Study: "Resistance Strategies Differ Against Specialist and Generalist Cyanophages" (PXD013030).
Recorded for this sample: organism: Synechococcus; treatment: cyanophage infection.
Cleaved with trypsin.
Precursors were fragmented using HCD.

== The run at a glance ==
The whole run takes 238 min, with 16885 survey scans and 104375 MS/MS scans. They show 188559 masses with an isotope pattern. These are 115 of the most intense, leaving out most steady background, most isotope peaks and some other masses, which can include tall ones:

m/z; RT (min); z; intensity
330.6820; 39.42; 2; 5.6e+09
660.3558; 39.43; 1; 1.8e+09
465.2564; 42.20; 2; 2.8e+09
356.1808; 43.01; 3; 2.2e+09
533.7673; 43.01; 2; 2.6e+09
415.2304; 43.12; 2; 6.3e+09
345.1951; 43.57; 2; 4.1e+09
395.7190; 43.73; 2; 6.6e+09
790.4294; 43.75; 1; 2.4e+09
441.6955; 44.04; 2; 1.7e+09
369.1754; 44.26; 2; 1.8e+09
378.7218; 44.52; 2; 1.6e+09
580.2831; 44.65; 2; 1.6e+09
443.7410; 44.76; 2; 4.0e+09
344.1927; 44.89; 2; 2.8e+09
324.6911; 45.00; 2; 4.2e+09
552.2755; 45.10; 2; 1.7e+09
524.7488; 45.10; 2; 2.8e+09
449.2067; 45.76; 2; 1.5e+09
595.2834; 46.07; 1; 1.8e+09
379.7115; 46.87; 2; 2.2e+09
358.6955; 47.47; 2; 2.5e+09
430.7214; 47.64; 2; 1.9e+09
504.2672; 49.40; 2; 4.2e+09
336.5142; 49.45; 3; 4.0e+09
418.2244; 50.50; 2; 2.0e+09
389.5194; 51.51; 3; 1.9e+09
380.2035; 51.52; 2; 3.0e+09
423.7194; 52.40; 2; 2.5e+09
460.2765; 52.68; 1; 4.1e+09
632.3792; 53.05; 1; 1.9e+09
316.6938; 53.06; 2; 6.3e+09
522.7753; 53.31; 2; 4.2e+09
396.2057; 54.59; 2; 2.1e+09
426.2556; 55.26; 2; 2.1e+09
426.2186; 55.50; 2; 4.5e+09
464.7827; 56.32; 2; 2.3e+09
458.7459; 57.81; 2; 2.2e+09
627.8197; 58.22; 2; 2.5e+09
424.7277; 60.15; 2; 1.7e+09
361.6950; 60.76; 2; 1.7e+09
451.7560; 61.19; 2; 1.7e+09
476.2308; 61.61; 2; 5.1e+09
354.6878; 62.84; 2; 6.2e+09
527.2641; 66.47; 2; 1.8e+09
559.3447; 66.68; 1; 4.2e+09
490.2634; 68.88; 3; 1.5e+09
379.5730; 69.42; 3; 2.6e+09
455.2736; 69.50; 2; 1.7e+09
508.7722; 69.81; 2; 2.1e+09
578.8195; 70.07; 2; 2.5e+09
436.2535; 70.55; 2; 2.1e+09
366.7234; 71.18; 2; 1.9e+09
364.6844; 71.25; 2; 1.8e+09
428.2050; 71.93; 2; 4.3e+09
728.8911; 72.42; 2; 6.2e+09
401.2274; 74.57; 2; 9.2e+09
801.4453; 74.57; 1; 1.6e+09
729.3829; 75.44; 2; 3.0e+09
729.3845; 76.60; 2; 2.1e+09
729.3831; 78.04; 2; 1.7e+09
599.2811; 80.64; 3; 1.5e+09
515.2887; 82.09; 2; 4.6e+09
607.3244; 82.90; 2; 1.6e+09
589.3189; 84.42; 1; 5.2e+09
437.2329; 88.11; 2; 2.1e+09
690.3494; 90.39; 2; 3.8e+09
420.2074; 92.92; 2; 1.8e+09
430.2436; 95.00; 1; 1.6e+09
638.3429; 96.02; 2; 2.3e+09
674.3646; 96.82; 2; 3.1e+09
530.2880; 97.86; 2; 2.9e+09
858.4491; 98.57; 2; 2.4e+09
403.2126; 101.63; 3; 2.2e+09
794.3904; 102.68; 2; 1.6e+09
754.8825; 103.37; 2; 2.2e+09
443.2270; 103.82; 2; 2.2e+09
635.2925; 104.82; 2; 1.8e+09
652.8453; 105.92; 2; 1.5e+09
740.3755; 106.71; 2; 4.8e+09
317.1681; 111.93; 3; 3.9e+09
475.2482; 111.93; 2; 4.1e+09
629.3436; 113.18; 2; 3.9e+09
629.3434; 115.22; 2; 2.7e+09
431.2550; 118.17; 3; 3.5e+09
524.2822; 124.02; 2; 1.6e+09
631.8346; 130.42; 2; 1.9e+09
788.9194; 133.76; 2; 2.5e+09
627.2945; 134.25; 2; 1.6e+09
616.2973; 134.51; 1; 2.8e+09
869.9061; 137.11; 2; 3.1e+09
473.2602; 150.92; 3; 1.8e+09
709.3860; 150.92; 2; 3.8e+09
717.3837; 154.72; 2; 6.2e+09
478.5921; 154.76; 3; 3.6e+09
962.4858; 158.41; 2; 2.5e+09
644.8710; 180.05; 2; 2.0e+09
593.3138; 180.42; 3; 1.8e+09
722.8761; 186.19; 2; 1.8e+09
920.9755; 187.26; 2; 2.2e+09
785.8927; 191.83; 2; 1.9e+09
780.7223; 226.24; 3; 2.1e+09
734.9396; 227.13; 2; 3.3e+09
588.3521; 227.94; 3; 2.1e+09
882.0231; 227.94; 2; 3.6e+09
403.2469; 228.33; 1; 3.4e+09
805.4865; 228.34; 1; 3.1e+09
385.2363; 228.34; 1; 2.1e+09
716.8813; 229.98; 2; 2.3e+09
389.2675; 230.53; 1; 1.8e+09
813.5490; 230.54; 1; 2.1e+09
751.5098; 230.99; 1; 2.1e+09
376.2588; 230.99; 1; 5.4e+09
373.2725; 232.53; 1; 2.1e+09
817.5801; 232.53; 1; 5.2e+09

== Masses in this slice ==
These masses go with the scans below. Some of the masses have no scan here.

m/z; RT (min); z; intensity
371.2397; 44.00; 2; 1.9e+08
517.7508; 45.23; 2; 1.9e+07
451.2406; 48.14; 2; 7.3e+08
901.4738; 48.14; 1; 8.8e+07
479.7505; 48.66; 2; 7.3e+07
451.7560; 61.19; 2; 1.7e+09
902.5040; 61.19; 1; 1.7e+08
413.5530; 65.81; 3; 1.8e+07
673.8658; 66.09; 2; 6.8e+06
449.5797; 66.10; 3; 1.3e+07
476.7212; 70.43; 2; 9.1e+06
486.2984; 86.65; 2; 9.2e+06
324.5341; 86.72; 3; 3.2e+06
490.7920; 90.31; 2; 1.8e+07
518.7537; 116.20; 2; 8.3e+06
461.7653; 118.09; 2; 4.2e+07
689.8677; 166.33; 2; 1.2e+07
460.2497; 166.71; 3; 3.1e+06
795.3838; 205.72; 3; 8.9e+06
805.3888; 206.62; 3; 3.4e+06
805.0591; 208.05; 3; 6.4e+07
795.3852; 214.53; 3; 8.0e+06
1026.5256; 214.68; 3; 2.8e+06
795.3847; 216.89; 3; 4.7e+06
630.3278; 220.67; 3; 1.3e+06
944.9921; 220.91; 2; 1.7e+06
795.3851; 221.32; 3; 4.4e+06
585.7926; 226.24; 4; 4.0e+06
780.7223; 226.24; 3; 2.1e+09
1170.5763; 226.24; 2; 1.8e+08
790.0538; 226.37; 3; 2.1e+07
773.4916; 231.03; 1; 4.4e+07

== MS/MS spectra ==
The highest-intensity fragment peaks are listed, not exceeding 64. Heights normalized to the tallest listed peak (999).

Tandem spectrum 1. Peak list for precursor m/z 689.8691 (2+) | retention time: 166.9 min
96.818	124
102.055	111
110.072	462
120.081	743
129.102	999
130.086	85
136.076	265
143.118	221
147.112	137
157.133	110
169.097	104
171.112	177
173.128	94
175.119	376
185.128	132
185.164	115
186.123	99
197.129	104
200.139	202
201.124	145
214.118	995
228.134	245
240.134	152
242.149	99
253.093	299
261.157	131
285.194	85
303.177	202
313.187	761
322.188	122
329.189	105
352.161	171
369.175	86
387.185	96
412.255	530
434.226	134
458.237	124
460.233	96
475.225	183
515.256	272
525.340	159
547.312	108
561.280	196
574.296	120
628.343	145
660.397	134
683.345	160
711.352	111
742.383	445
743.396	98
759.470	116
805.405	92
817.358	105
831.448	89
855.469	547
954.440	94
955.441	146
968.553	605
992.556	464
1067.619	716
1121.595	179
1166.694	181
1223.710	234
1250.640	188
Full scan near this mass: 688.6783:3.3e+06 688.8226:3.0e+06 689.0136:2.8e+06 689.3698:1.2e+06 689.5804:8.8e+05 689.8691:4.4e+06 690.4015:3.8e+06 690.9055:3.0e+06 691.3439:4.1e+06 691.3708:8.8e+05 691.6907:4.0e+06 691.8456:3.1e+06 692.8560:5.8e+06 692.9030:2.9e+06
Annotated peaks: y1 175.119, y2 322.188, y8 992.556, y9 1121.595, y10 1250.640, b3 387.185, b2-H2O 240.134, b3-H2O 369.175, Imm-E 102.055, Imm-F 120.081
Call: KEEPAFLLEFR, 0.99
Probably co-isolated: HDVIAFLTNVNEHVGDAGR/3 at m/z 688.68, with b2 253.093, y3 303.177, b3 352.161, y5 475.225, y6 574.296, y7 711.352, y9 954.440

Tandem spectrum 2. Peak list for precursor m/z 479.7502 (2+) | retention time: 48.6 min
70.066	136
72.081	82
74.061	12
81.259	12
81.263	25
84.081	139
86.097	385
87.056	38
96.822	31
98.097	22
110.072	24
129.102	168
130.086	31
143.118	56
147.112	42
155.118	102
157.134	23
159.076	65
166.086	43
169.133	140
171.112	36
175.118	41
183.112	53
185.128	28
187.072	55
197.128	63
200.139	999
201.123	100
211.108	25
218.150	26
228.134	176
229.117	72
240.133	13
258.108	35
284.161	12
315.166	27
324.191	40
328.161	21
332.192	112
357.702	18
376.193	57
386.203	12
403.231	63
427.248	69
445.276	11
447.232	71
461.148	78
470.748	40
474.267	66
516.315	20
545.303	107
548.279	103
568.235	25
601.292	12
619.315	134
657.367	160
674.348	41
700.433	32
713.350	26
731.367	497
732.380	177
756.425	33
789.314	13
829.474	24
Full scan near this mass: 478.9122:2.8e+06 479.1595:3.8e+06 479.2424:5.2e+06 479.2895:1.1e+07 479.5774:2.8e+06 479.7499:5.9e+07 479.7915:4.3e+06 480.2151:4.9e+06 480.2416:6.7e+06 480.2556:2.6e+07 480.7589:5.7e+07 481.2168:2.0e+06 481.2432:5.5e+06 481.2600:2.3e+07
Annotated peaks: y1 147.112, y2 218.150, y3 332.192, y4 403.231, y5 474.267, y6 545.303, y7 674.348, y8 731.367, b2 228.134, y1-H2O 129.102, y1-NH3 130.086, y2-NH3 201.123, y3-NH3 315.166, y4-NH3 386.203, y8-H2O 713.350, a1 87.056, a2 200.139, parent-H2O^2 470.748, int. LG-CO 143.118, int. GE-CO 159.076, int. LG 171.112, int. GE 187.072, int. GEA 258.108, int. AAAN 328.161, Imm-K-NH3 84.081, Imm-L/I 86.097
Call: (+57.02)-GLGEAAANAK, 0.65; alternatively anything else, 0.35

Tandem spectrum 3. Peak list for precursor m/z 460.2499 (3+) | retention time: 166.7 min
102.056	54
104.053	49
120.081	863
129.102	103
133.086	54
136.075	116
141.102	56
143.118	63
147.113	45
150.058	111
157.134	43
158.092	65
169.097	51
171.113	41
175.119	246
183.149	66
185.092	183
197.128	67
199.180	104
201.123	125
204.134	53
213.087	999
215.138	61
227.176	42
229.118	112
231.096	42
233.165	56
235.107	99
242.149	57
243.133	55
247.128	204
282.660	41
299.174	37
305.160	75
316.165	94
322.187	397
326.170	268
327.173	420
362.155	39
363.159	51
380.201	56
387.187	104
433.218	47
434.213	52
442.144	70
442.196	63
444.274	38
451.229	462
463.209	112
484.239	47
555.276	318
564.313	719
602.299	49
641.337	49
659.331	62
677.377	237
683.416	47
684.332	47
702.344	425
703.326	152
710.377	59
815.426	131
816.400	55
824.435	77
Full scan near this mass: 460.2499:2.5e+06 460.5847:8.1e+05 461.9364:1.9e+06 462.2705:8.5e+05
Same neutral mass as scan 1, at another charge and at about the same time. The peaks in common include that scan's b3, y1 and y2.
Annotated peaks: y1 175.119, y2 322.187, y3 451.229, y4 564.313, y4^2 282.660, b3 387.187, b4 484.239, b5 555.276, b6 702.344, b7 815.426, y1-NH3 158.092, y2-NH3 305.160, y3-H2O 433.218, b3-H2O^2 185.092, b6-H2O 684.332, int. PA-CO 141.102, int. PA 169.097, int. LL-CO 199.180, int. LE-CO 215.138, int. LL 227.176, int. LE 243.133, int. PAF 316.165, Imm-F 120.081
Call: KEEPAFLLEFR, 0.99

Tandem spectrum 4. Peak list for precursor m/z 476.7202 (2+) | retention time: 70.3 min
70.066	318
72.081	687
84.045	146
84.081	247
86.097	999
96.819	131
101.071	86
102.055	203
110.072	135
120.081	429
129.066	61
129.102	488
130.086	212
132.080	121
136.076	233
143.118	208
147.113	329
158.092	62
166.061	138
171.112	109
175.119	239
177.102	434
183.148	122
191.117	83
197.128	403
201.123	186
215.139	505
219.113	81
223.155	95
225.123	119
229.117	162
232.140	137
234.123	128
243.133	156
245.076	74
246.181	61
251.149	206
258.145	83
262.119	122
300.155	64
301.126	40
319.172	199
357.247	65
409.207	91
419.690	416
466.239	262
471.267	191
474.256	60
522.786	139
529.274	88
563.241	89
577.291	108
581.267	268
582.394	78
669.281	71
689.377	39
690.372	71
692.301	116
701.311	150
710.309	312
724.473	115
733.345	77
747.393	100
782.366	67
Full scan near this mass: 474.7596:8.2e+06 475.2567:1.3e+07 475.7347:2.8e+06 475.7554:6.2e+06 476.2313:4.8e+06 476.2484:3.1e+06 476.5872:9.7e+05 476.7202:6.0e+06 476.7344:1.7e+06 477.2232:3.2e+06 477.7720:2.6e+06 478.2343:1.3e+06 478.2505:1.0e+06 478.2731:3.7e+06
Annotated peaks: y1 175.119, y2 232.140, y3 319.172, y4 466.239, y5 581.267, y6 710.309, b2 243.133, y1-NH3 158.092, y6-H2O 692.301, b2-H2O 225.123, a1 102.055, a2 215.139, Imm-E-H2O 84.045, Imm-L/I 86.097, Imm-F 120.081
Call: EIEDFSGR, 0.99

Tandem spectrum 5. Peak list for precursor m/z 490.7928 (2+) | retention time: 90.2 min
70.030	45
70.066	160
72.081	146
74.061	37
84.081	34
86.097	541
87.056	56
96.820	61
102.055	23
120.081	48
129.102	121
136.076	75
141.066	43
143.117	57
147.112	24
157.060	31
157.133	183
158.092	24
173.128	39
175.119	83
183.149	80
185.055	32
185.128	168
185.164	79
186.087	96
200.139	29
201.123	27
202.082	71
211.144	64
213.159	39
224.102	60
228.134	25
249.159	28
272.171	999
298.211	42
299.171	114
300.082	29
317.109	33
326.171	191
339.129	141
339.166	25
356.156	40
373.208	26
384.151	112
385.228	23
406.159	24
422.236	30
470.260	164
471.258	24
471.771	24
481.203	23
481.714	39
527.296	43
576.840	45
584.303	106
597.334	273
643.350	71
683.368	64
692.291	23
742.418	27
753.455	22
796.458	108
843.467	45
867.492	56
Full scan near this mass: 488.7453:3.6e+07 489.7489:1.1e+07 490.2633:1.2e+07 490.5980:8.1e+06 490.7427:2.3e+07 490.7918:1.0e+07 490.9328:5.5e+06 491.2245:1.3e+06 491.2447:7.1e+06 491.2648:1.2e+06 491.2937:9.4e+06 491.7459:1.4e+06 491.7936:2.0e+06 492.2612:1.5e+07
Annotated peaks: y1 147.112, y3 373.208, y4 470.260, y5 584.303, y6 683.368, y7 796.458, y8 867.492, b2 185.128, b3 298.211, y1-H2O 129.102, a2 157.133, Imm-P 70.066, Imm-V 72.081, Imm-K-NH3 84.081, Imm-L/I 86.097, Imm-N 87.056, Imm-E 102.055
Call: LALVNPPEK, 0.99

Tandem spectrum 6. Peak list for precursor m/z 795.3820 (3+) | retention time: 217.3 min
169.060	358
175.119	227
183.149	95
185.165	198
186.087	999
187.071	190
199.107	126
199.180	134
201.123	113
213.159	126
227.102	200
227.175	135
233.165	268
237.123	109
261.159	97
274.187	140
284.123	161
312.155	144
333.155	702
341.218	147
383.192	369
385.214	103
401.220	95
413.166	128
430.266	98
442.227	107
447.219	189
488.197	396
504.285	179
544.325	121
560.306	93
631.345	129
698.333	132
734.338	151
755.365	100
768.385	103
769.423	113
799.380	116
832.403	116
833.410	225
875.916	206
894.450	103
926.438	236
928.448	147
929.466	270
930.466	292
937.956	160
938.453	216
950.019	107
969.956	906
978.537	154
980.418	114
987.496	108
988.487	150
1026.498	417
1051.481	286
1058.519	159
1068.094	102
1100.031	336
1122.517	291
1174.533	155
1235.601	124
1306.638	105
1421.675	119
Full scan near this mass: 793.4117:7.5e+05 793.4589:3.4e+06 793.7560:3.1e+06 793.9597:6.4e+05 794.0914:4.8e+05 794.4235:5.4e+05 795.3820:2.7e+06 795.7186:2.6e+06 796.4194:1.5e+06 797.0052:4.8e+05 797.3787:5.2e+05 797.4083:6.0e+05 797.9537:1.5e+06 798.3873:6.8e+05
Annotated peaks: y1 175.119, y4 504.285, y6 734.338, y7 833.410, y9 1051.481, y10 1122.517, y11 1235.601, y12 1306.638, y13 1421.675, y15^2 832.403, y16^2 875.916, y17^2 926.438, y18^2 969.956, y19^2 1026.498, y20^2 1100.031, b2 186.087, b3 333.155, y10-CH4SO 1058.519, y18-CH4SO^2 937.956, b2-NH3 169.060, int. DA 187.071, int. IS 201.123, int. FI-CO 233.165, int. FI 261.159, y18-CH4SO^2+i 938.453
Call: GQFISTSEIDALAAM(+15.99)VS(+27.99)DSNKR, 0.85; alternatively anything else, 0.15

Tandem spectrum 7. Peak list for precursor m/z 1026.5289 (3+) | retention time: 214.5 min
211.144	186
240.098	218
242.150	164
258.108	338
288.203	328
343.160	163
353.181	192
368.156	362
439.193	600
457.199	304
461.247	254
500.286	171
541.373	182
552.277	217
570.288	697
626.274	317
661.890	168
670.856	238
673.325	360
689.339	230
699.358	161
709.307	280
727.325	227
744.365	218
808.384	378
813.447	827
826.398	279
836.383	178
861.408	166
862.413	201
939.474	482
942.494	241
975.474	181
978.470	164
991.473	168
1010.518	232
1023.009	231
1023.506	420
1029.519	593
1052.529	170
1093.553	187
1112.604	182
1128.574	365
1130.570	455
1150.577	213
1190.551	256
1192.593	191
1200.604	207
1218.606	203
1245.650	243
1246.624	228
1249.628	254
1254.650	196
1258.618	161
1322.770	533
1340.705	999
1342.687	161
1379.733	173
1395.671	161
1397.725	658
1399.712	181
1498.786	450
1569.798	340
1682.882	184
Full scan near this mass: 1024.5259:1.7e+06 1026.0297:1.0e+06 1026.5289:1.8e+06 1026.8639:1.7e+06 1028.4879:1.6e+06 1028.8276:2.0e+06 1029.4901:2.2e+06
Annotated peaks: y2 288.203, y7 813.447, y8 942.494, y9 1029.519, y10 1130.570, y12 1340.705, y12^2 670.856, y13 1397.725, y13^2 699.358, y14 1498.786, y15 1569.798, y16 1682.882, y24^2 1254.650, b2 258.108, b4 457.199, b5 570.288, b13 1395.671, y24-H2O^2 1245.650, b2-H2O 240.098, b3-H2O 368.156, b4-H2O 439.193, b5-H2O 552.277, int. LP 211.144, int. QI 242.150, int. PGDDQI 626.274
Call: EQQALPGDDQITVLATGPLTSEPLAEDLR, 0.90

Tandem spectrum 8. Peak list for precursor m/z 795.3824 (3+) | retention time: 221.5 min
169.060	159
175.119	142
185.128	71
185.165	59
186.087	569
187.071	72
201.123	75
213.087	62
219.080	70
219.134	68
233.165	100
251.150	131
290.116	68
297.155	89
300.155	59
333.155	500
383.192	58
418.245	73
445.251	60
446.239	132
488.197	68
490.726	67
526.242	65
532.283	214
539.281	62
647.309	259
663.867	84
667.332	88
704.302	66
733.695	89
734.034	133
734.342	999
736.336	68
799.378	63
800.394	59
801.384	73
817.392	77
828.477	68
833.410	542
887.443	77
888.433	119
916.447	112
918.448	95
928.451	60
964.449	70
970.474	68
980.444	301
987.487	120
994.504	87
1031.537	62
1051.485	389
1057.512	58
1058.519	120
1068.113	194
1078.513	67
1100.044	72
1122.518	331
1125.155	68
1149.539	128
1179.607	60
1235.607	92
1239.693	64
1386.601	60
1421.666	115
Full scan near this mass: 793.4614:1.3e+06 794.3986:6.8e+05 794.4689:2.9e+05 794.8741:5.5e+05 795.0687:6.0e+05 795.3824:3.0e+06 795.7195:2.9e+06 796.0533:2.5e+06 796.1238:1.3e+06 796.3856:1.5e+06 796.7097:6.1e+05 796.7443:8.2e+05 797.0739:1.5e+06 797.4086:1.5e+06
Same precursor as scan 6, but 4 min later. A modification may sit on another residue here, which would move the fragments between the two sites. The peaks in common include scan 6's b3, y1, y6, y7, y9, y10, y11 and y13.
Annotated peaks: y1 175.119, y3 445.251, y4 532.283, y5 647.309, y6 734.342, y7 833.410, y8 980.444, y8^2 490.726, y9 1051.485, y9^2 526.242, y10 1122.518, y11 1235.607, y13 1421.666, y20^3 733.695, b2 186.087, b3 333.155, b4 446.239, b10 1078.513, b11 1149.539, y8-CH4SO 916.447, y9-CH4SO 987.487, y10-CH4SO 1058.519, b2-NH3 169.060, a4 418.245, int. AL 185.128, int. DA 187.071, int. IS 201.123, int. AM(+15.99) 219.080, int. AAM(+15.99) 290.116, int. IDA 300.155, y20^3+i 734.034
Call: GQFISTSEIDALAAM(+15.99)VSDSNK(+27.99)R, 0.90

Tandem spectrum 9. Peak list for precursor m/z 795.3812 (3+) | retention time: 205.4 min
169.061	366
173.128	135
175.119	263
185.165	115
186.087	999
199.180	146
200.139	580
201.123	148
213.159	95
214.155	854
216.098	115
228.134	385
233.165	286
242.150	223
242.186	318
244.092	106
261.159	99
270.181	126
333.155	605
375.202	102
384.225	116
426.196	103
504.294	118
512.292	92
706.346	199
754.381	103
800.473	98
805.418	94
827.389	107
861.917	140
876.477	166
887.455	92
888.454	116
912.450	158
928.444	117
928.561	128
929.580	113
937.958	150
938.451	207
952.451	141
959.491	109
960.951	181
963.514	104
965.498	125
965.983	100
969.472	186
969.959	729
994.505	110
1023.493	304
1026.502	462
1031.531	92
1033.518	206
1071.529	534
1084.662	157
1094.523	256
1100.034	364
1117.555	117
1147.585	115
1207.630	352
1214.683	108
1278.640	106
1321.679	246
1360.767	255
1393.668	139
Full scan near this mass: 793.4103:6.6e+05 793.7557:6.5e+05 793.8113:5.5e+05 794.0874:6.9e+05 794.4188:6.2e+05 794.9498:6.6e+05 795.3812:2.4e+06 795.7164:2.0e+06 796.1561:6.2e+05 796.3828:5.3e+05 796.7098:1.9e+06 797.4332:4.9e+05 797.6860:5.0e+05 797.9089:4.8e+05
The same precursor as scan 6, but 12 min earlier. A modification may sit on another residue here, which would move the fragments between the two sites. Recurring here: that scan's b2, b3, y1, y4, y18^2, y19^2 and y20^2.
Annotated peaks: y1 175.119, y4 504.294, y6 706.346, y7 805.418, y8 952.451, y9 1023.493, y10 1094.523, y12 1278.640, y13 1393.668, y16^2 861.917, y17^2 912.450, y18^2 969.959, y19^2 1026.502, y20^2 1100.034, b2 186.087, b3 333.155, y8-CH4SO 888.454, y9-CH4SO 959.491, y18-CH4SO^2 937.958, y18-H2O^2 960.951, y19-CH4SO^2 994.505, b2-NH3 169.061, int. FI-CO 233.165, int. FI 261.159
Call: GQFIS(+27.99)TSEIDALAAM(+15.99)VSDSNKR, 0.85; alternatively GQFIST(+27.99)SEIDALAAM(+15.99)VSDSNKR, 0.05

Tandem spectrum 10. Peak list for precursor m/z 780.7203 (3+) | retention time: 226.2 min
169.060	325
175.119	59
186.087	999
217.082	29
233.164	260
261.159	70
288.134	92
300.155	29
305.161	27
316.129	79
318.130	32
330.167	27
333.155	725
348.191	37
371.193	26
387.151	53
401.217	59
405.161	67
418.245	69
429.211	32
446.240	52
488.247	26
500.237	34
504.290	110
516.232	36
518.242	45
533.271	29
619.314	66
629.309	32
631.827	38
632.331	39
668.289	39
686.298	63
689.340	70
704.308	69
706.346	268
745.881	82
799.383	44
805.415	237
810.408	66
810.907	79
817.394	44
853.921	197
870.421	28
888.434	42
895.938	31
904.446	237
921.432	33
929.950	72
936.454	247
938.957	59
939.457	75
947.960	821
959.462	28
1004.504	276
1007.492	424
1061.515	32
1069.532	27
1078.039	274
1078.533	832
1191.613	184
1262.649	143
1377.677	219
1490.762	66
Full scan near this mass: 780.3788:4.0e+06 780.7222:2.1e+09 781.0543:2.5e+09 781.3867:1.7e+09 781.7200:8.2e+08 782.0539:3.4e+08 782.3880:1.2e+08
Compared with scan 9, this peptide measures about 43.98 Da lighter. The peaks in common include scan 9's b2, b3, y1, y4, y6 and y7. Moved by the same mass, divided by the ion's charge: scan 9's y18^2 to 947.960, y19^2 to 1004.504, y20^2 to 1078.039.
Annotated peaks: y1 175.119, y4 504.290, y5 619.314, y6 706.346, y7 805.415, y8 936.454, y9 1007.492, y10 1078.533, y11 1191.613, y12^2 631.827, y13 1377.677, y13^2 689.340, y14 1490.762, y14^2 745.881, y15^2 810.408, y16^2 853.921, y17^2 904.446, y18^2 947.960, y19^2 1004.504, y20^2 1078.039, b2 186.087, b3 333.155, b4 446.240, b5 533.271, y17-NH3^2 895.938, y18-H2O^2 938.957, y20-NH3^2 1069.532, b2-NH3 169.060, b3-NH3 316.129, b4-NH3 429.211, a3 305.161, a4 418.245, int. SE 217.082, int. FI-CO 233.164, int. FI 261.159, int. IDA 300.155, int. TSE 318.130, int. SEI 330.167, int. FIS 348.191, int. DALA 371.193, int. STSE 405.161, y12^2+i 632.331, y15^2+i 810.907, y18-H2O^2+i 939.457
Call: GQFISTSEIDALAAMVSDSNKR, 0.99

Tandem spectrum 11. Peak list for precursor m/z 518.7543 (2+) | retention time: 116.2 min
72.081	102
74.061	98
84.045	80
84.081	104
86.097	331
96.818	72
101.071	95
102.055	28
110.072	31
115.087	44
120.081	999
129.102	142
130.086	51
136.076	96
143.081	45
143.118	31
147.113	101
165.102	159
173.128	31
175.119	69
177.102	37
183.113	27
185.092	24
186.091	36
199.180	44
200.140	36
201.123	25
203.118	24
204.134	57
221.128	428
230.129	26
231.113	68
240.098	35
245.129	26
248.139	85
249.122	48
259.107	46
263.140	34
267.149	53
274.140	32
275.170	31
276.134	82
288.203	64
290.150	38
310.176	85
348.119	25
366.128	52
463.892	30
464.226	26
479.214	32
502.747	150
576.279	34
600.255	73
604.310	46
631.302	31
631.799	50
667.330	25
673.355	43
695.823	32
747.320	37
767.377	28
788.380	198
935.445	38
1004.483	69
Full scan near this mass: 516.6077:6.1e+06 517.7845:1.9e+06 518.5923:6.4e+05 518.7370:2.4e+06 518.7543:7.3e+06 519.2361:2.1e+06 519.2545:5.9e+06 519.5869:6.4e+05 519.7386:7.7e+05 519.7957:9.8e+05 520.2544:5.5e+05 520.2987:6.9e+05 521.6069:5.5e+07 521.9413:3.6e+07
Annotated peaks: y1 147.113, y2 310.176, y5 673.355, y6 788.380, y7 935.445, b2 249.122, y1-H2O 129.102, y1-NH3 130.086, b2-H2O 231.113, a1 74.061, a2 221.128, int. DSY-H2O 348.119, int. DSY 366.128, int. DSYL 479.214, Imm-K-NH3 84.081, Imm-L/I 86.097, Imm-F 120.081, Imm-Y 136.076
Call: TFDSYLYK, 0.99

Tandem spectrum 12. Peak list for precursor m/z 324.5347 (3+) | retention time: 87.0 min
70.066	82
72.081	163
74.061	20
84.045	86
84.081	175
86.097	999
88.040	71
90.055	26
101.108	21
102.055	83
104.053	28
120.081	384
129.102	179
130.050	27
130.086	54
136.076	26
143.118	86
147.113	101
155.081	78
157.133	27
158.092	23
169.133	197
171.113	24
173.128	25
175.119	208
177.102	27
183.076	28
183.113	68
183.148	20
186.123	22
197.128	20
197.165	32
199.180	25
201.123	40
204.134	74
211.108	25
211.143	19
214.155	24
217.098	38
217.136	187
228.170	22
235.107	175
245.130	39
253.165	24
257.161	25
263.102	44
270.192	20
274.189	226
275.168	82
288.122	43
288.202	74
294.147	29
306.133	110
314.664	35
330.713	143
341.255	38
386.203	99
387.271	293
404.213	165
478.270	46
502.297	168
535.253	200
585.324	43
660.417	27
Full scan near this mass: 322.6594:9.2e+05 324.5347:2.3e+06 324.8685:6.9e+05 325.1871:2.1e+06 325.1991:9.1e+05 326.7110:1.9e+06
Annotated peaks: y1 175.119, y2 274.189, y3 387.271, y4 502.297, b2 228.170, b3 341.255, b5 585.324, y1-NH3 158.092, y2-NH3 257.161, b2-NH3 211.143, a1 101.108, Imm-V 72.081, Imm-E-H2O 84.045, Imm-K-NH3 84.081, Imm-L/I 86.097, Imm-D 88.040, Imm-E 102.055
Call: KVLEDLVR, 0.99

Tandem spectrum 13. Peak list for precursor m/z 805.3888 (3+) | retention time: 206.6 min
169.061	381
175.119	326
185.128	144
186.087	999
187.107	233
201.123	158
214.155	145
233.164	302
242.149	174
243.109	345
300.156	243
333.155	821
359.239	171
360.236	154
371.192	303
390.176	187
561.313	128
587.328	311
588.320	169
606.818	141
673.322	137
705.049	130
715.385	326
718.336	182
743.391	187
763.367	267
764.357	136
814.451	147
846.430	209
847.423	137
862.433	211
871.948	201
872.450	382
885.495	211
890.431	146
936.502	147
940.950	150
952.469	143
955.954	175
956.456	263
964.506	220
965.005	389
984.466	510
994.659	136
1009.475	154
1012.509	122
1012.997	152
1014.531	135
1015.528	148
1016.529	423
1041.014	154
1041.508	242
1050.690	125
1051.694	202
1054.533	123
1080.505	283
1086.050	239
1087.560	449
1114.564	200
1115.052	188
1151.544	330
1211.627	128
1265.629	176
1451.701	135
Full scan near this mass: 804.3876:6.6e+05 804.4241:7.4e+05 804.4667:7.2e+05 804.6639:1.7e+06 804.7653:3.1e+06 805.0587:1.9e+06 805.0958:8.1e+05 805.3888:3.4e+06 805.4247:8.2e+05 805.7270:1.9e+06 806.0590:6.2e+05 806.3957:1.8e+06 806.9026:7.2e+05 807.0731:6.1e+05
Annotated peaks: y1 175.119, y6 764.357, y11 1265.629, y13 1451.701, y15^2 847.423, y19^2 1041.508, y20^2 1115.052, b2 186.087, b3 333.155, b2-NH3 169.061, int. IDA 300.156, int. DALA 371.192
Call: GQFISTSEIDALAAM(+15.99)VSDSNK(+58.01)R, 0.35; alternatively anything else, 0.65

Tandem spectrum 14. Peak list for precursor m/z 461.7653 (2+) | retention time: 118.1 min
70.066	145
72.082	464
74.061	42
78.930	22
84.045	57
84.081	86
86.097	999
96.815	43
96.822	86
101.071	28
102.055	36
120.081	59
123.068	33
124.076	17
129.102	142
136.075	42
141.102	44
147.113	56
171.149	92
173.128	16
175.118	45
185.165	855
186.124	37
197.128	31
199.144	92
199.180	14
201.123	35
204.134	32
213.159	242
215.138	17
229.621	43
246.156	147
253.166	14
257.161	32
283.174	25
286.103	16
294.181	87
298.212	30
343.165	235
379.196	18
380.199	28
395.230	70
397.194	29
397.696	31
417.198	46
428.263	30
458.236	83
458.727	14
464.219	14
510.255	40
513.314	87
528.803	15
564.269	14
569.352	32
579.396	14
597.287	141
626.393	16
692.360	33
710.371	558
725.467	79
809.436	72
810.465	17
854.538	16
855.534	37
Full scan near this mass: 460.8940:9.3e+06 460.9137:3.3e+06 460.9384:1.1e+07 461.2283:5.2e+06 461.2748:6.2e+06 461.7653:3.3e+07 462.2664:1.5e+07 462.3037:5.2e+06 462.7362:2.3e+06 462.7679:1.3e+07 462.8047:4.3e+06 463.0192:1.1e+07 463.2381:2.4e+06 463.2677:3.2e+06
Annotated peaks: y1 147.113, y2 294.181, y3 395.230, y4 510.255, y5 597.287, y6 710.371, y7 809.436, b2 213.159, y1-H2O 129.102, y6-H2O 692.360, a2 185.165, int. LS-CO 173.128, int. LS 201.123, int. LSDT 417.198, Imm-V 72.082, Imm-T 74.061, Imm-K-NH3 84.081, Imm-L/I 86.097, Imm-F 120.081
Call: LVLSDTFK, 0.99

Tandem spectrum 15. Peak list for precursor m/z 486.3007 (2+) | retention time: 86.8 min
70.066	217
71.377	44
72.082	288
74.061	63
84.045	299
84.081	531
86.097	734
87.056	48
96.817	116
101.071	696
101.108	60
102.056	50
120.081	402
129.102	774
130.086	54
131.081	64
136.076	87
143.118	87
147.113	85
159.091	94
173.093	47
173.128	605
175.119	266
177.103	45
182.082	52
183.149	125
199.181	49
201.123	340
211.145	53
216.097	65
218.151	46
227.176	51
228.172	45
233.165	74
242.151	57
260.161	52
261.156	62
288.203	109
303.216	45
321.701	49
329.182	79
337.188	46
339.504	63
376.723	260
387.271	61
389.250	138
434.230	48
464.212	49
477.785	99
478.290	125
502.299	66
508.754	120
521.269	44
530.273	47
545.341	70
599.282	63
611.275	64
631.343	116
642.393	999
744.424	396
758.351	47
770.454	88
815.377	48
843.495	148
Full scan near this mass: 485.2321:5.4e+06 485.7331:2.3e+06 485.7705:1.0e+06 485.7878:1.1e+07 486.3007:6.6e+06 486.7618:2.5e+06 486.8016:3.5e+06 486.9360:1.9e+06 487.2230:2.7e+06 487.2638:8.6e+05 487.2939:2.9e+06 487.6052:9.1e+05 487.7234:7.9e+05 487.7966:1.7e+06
The same neutral mass as scan 12, at another charge and at about the same time. Recurring here: that scan's b2, y1, y3 and y4.
Annotated peaks: y1 175.119, y3 387.271, y4 502.299, y5 631.343, y6 744.424, y7 843.495, b2 228.172, b2-NH3 211.145, a1 101.108, parent-NH3^2 477.785, Imm-V 72.082, Imm-E-H2O 84.045, Imm-K-NH3 84.081, Imm-L/I 86.097, Imm-E 102.056
Call: KVLEDLVR, 0.90

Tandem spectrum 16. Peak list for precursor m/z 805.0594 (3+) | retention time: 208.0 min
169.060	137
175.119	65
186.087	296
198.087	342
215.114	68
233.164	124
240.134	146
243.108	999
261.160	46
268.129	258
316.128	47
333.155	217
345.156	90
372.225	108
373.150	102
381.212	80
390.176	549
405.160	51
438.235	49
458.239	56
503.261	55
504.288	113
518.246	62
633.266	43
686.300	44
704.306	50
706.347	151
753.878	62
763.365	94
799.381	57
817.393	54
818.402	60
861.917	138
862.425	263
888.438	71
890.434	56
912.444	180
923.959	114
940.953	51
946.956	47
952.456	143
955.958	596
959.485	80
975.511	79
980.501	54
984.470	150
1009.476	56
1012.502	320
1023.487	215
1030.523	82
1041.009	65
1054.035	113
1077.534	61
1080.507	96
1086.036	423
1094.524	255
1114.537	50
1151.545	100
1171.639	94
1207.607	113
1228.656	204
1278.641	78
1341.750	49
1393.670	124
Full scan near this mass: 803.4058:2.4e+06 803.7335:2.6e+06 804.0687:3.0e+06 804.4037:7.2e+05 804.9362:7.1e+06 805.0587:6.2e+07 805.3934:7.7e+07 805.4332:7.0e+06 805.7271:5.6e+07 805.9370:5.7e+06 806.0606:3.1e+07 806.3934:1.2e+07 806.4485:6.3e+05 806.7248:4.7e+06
Annotated peaks: none made
Call: no reliable match

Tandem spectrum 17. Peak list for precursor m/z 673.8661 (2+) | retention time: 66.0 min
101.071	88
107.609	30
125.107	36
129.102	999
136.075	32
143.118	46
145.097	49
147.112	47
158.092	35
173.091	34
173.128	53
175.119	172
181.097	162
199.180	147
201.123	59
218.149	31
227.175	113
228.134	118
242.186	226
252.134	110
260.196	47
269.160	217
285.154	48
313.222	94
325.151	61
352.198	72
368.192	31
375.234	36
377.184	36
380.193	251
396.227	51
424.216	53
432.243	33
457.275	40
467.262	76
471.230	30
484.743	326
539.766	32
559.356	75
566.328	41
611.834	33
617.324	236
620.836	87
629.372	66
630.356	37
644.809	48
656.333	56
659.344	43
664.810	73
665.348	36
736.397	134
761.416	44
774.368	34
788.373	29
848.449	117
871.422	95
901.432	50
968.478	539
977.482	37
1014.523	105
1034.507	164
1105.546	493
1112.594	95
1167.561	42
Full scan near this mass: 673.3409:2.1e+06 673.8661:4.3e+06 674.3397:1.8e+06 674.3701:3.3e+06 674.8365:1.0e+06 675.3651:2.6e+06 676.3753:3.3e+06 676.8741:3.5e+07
Annotated peaks: y1 175.119, y3 375.234, y5 559.356, y7 761.416, y8 848.449, y9 977.482, y10 1034.507, y11 1105.546, y12^2 617.324, b2 242.186, b3 313.222, b8 788.373, y1-NH3 158.092, parent-NH3^2 665.348
Call: LKAGESSDALTVR, 0.99

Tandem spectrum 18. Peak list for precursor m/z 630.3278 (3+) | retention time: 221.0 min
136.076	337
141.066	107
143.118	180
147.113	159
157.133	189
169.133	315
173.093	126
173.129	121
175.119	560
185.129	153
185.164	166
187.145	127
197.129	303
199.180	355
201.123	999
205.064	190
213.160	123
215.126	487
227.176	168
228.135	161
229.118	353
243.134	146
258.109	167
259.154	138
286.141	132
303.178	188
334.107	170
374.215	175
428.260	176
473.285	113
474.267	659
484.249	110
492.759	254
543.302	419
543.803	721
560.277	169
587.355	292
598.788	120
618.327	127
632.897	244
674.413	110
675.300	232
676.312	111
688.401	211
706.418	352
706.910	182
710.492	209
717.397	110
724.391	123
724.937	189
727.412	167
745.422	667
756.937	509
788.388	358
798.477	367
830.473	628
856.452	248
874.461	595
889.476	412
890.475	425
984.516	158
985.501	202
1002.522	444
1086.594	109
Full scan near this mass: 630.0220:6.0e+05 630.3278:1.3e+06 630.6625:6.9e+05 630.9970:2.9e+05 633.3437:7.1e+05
Annotated peaks: y1 175.119, y4 474.267, y5 587.355, y6 688.401, y7 745.422, y8 874.461, y9 1002.522, b2 205.064, b3 334.107, b5 560.277, b6 675.300, b7 788.388, y7-H2O 727.412, y8-H2O 856.452, y9-H2O 984.516, y9-NH3 985.501, y9-H2O^2 492.759, b2-CH4SO 141.066, b7-CH4SO 724.391
Call: GM(+15.99)ELLDLVQEGTLGLER, 0.99

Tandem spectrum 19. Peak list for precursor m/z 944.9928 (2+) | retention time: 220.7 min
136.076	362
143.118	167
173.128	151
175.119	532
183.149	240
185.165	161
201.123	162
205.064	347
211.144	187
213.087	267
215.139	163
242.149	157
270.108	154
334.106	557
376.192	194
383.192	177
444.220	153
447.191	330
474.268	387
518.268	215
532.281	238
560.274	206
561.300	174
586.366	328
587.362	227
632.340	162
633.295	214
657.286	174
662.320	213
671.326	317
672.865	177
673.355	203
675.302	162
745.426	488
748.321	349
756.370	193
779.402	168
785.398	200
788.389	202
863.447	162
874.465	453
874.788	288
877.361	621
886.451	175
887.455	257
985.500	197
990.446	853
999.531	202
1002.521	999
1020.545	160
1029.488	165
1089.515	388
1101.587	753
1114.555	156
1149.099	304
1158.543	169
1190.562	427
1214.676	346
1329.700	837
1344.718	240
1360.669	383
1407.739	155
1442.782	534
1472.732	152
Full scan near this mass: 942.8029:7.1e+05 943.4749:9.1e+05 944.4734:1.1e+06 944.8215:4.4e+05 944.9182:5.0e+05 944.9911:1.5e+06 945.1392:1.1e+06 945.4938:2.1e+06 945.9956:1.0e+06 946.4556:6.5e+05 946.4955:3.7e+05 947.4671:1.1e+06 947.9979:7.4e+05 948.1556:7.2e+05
The same neutral mass as scan 18, in a different charge state and at about the same time. Shared peaks include that scan's b5, b6, b7, y1, y4, y7, y8 and y9.
Annotated peaks: y1 175.119, y4 474.268, y7 745.426, y8 874.465, y9 1002.521, y10 1101.587, y11 1214.676, y12 1329.700, y13 1442.782, b2 205.064, b3 334.106, b4 447.191, b5 560.274, b6 675.302, b7 788.389, b8 887.455, b14 1472.732, y9-NH3 985.500, b3-CH4SO 270.108, b4-CH4SO 383.192, b6-H2O 657.286, a5 532.281, int. TL 215.139
Call: GM(+15.99)ELLDLVQEGTLGLER, 0.90

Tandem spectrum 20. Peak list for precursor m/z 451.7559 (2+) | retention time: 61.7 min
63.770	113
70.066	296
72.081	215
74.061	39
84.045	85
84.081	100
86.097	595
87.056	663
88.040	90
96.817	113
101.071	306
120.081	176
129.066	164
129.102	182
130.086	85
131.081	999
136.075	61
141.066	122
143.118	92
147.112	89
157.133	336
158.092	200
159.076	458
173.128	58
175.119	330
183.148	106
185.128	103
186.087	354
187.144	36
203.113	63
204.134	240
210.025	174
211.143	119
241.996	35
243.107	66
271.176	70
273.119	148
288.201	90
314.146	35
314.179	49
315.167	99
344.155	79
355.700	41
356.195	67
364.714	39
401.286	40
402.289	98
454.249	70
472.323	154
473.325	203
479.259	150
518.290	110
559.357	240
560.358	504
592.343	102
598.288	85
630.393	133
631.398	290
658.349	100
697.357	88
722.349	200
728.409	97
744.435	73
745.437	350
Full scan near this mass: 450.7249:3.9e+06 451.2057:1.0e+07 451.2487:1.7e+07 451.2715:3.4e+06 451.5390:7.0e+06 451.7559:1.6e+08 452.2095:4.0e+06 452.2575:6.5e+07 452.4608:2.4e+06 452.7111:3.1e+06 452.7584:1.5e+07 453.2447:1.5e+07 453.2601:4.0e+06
Annotated peaks: y1 175.119, y2 288.201, y3 401.286, y4 472.323, y5 559.357, y6 630.393, y7 744.435, b2 159.076, b3 273.119, b4 344.155, y1-NH3 158.092, y2-NH3 271.176, b2-H2O 141.066, b7-NH3 598.288, a2 131.081, Imm-L/I 86.097, Imm-N 87.056
Call: SANASAIIR, 0.99

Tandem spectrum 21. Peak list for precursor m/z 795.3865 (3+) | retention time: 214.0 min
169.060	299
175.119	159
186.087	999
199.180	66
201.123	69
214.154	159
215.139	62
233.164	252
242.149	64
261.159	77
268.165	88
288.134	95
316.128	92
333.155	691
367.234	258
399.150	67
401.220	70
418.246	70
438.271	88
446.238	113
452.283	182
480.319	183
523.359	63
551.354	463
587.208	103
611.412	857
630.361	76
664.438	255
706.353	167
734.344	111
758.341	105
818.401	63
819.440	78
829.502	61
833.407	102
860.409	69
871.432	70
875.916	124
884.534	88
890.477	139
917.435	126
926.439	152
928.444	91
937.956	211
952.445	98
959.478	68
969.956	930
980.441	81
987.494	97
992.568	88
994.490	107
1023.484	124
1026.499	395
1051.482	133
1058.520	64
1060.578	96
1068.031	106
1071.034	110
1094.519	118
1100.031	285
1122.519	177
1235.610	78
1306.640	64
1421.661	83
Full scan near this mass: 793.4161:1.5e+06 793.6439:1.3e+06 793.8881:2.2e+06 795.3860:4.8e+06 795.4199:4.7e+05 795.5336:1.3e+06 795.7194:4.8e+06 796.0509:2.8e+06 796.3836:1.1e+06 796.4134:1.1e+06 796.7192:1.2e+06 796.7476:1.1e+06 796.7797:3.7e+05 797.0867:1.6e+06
Annotated peaks: y1 175.119, y6 734.344, y7 833.407, y8 980.441, y9 1051.482, y10 1122.519, y11 1235.610, y12 1306.640, y13 1421.661, y16^2 875.916, y17^2 926.439, y18^2 969.956, y19^2 1026.499, y20^2 1100.031, b2 186.087, b3 333.155, b4 446.238, y10-CH4SO 1058.520, y17-H2O^2 917.435, y18-CH4SO^2 937.956, y20-CH4SO^2 1068.031, b2-NH3 169.060, b3-NH3 316.128, a4 418.246, int. IS 201.123, int. FI-CO 233.164, int. FI 261.159
Call: GQFISTSEIDALAAM(+15.99)VSDS(+27.99)NKR, 0.45; alternatively GQFISTSEIDALAAM(+15.99)VS(+27.99)DSNKR, 0.45; alternatively anything else, 0.10

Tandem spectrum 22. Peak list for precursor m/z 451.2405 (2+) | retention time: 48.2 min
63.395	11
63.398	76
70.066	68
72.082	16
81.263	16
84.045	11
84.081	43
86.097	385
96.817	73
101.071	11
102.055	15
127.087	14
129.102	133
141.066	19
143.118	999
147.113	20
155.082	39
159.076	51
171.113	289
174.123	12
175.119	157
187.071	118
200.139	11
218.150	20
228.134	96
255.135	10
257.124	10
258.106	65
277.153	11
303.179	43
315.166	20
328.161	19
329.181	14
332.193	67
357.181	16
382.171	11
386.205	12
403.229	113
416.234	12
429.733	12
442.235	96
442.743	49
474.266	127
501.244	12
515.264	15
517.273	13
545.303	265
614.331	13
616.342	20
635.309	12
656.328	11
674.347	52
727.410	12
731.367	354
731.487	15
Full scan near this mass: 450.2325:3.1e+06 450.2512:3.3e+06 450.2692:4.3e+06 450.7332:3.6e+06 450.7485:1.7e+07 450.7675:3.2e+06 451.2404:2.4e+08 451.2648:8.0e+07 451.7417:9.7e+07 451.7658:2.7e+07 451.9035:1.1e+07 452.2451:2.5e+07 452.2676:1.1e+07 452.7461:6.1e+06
Annotated peaks: y1 147.113, y2 218.150, y3 332.193, y4 403.229, y5 474.266, y6 545.303, y7 674.347, y8 731.367, b2 171.113, b3 228.134, b4 357.181, y1-H2O 129.102, y3-NH3 315.166, y4-NH3 386.205, a2 143.118, a3 200.139, a4 329.181, parent-H2O^2 442.235, int. GE-CO 159.076, int. GE 187.071, int. AAN 257.124, int. GEA 258.106, int. AAAN 328.161, Imm-E-H2O 84.045, Imm-K-NH3 84.081, Imm-L/I 86.097, Imm-E 102.055
Call: GLGEAAANAK, 0.99

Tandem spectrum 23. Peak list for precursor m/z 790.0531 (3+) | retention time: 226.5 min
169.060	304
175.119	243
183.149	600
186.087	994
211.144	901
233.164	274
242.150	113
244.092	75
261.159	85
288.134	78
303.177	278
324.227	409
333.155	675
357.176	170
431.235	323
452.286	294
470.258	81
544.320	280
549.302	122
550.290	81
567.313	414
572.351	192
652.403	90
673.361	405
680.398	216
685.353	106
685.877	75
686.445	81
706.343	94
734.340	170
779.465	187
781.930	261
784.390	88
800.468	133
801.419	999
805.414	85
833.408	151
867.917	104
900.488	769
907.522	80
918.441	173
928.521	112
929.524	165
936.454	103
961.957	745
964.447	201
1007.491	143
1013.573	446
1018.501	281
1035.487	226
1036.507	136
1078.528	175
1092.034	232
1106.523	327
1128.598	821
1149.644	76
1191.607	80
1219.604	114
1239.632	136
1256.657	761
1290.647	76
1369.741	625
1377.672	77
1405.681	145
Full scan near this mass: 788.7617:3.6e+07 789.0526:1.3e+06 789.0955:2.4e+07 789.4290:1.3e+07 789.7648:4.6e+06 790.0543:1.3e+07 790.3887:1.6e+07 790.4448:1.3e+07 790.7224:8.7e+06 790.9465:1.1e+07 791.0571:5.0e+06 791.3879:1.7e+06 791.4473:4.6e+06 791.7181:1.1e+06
Annotated peaks: y1 175.119, y6 734.340, y7 833.408, y8 964.447, y9 1035.487, y10 1106.523, y11 1219.604, y12 1290.647, y13 1405.681, y16^2 867.917, y17^2 918.441, y18^2 961.957, y19^2 1018.501, y20^2 1092.034, b2 186.087, b3 333.155, b2-NH3 169.060
Call: GQFISTSEIDALAAMVSDS(+27.99)NKR, 0.45; alternatively GQFISTSEIDALAAMVS(+27.99)DSNKR, 0.45; alternatively anything else, 0.10

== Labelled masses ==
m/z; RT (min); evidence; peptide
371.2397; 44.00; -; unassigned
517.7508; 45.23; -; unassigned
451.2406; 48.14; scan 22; GLGEAAANAK
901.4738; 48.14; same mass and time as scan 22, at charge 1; GLGEAAANAK
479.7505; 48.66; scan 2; (+57.02)-GLGEAAANAK (uncertain)
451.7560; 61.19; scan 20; SANASAIIR
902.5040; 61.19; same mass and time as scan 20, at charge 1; SANASAIIR
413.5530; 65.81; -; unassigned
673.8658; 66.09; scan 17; LKAGESSDALTVR
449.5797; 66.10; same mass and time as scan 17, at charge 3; LKAGESSDALTVR
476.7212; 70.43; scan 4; EIEDFSGR
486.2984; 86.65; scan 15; KVLEDLVR
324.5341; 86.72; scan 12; KVLEDLVR
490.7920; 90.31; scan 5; LALVNPPEK
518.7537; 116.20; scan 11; TFDSYLYK
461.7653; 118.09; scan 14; LVLSDTFK
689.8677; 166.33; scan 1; KEEPAFLLEFR
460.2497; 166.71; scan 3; KEEPAFLLEFR
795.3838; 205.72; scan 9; GQFIS(+27.99)TSEIDALAAM(+15.99)VSDSNKR (site uncertain)
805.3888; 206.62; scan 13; GQFISTSEIDALAAM(+15.99)VSDSNK(+58.01)R (only a guess)
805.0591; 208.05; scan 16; unassigned
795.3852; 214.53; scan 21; GQFISTSEIDALAAM(+15.99)VSDS(+27.99)NKR (site uncertain)
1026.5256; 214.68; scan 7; EQQALPGDDQITVLATGPLTSEPLAEDLR
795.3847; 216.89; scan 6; GQFISTSEIDALAAM(+15.99)VS(+27.99)DSNKR
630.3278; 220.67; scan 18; GM(+15.99)ELLDLVQEGTLGLER
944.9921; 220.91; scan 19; GM(+15.99)ELLDLVQEGTLGLER
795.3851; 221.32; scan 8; GQFISTSEIDALAAM(+15.99)VSDSNK(+27.99)R
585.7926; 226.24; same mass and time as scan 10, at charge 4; GQFISTSEIDALAAMVSDSNKR
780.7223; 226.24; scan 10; GQFISTSEIDALAAMVSDSNKR
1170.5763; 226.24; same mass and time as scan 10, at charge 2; GQFISTSEIDALAAMVSDSNKR
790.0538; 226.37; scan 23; GQFISTSEIDALAAMVSDS(+27.99)NKR (site uncertain)
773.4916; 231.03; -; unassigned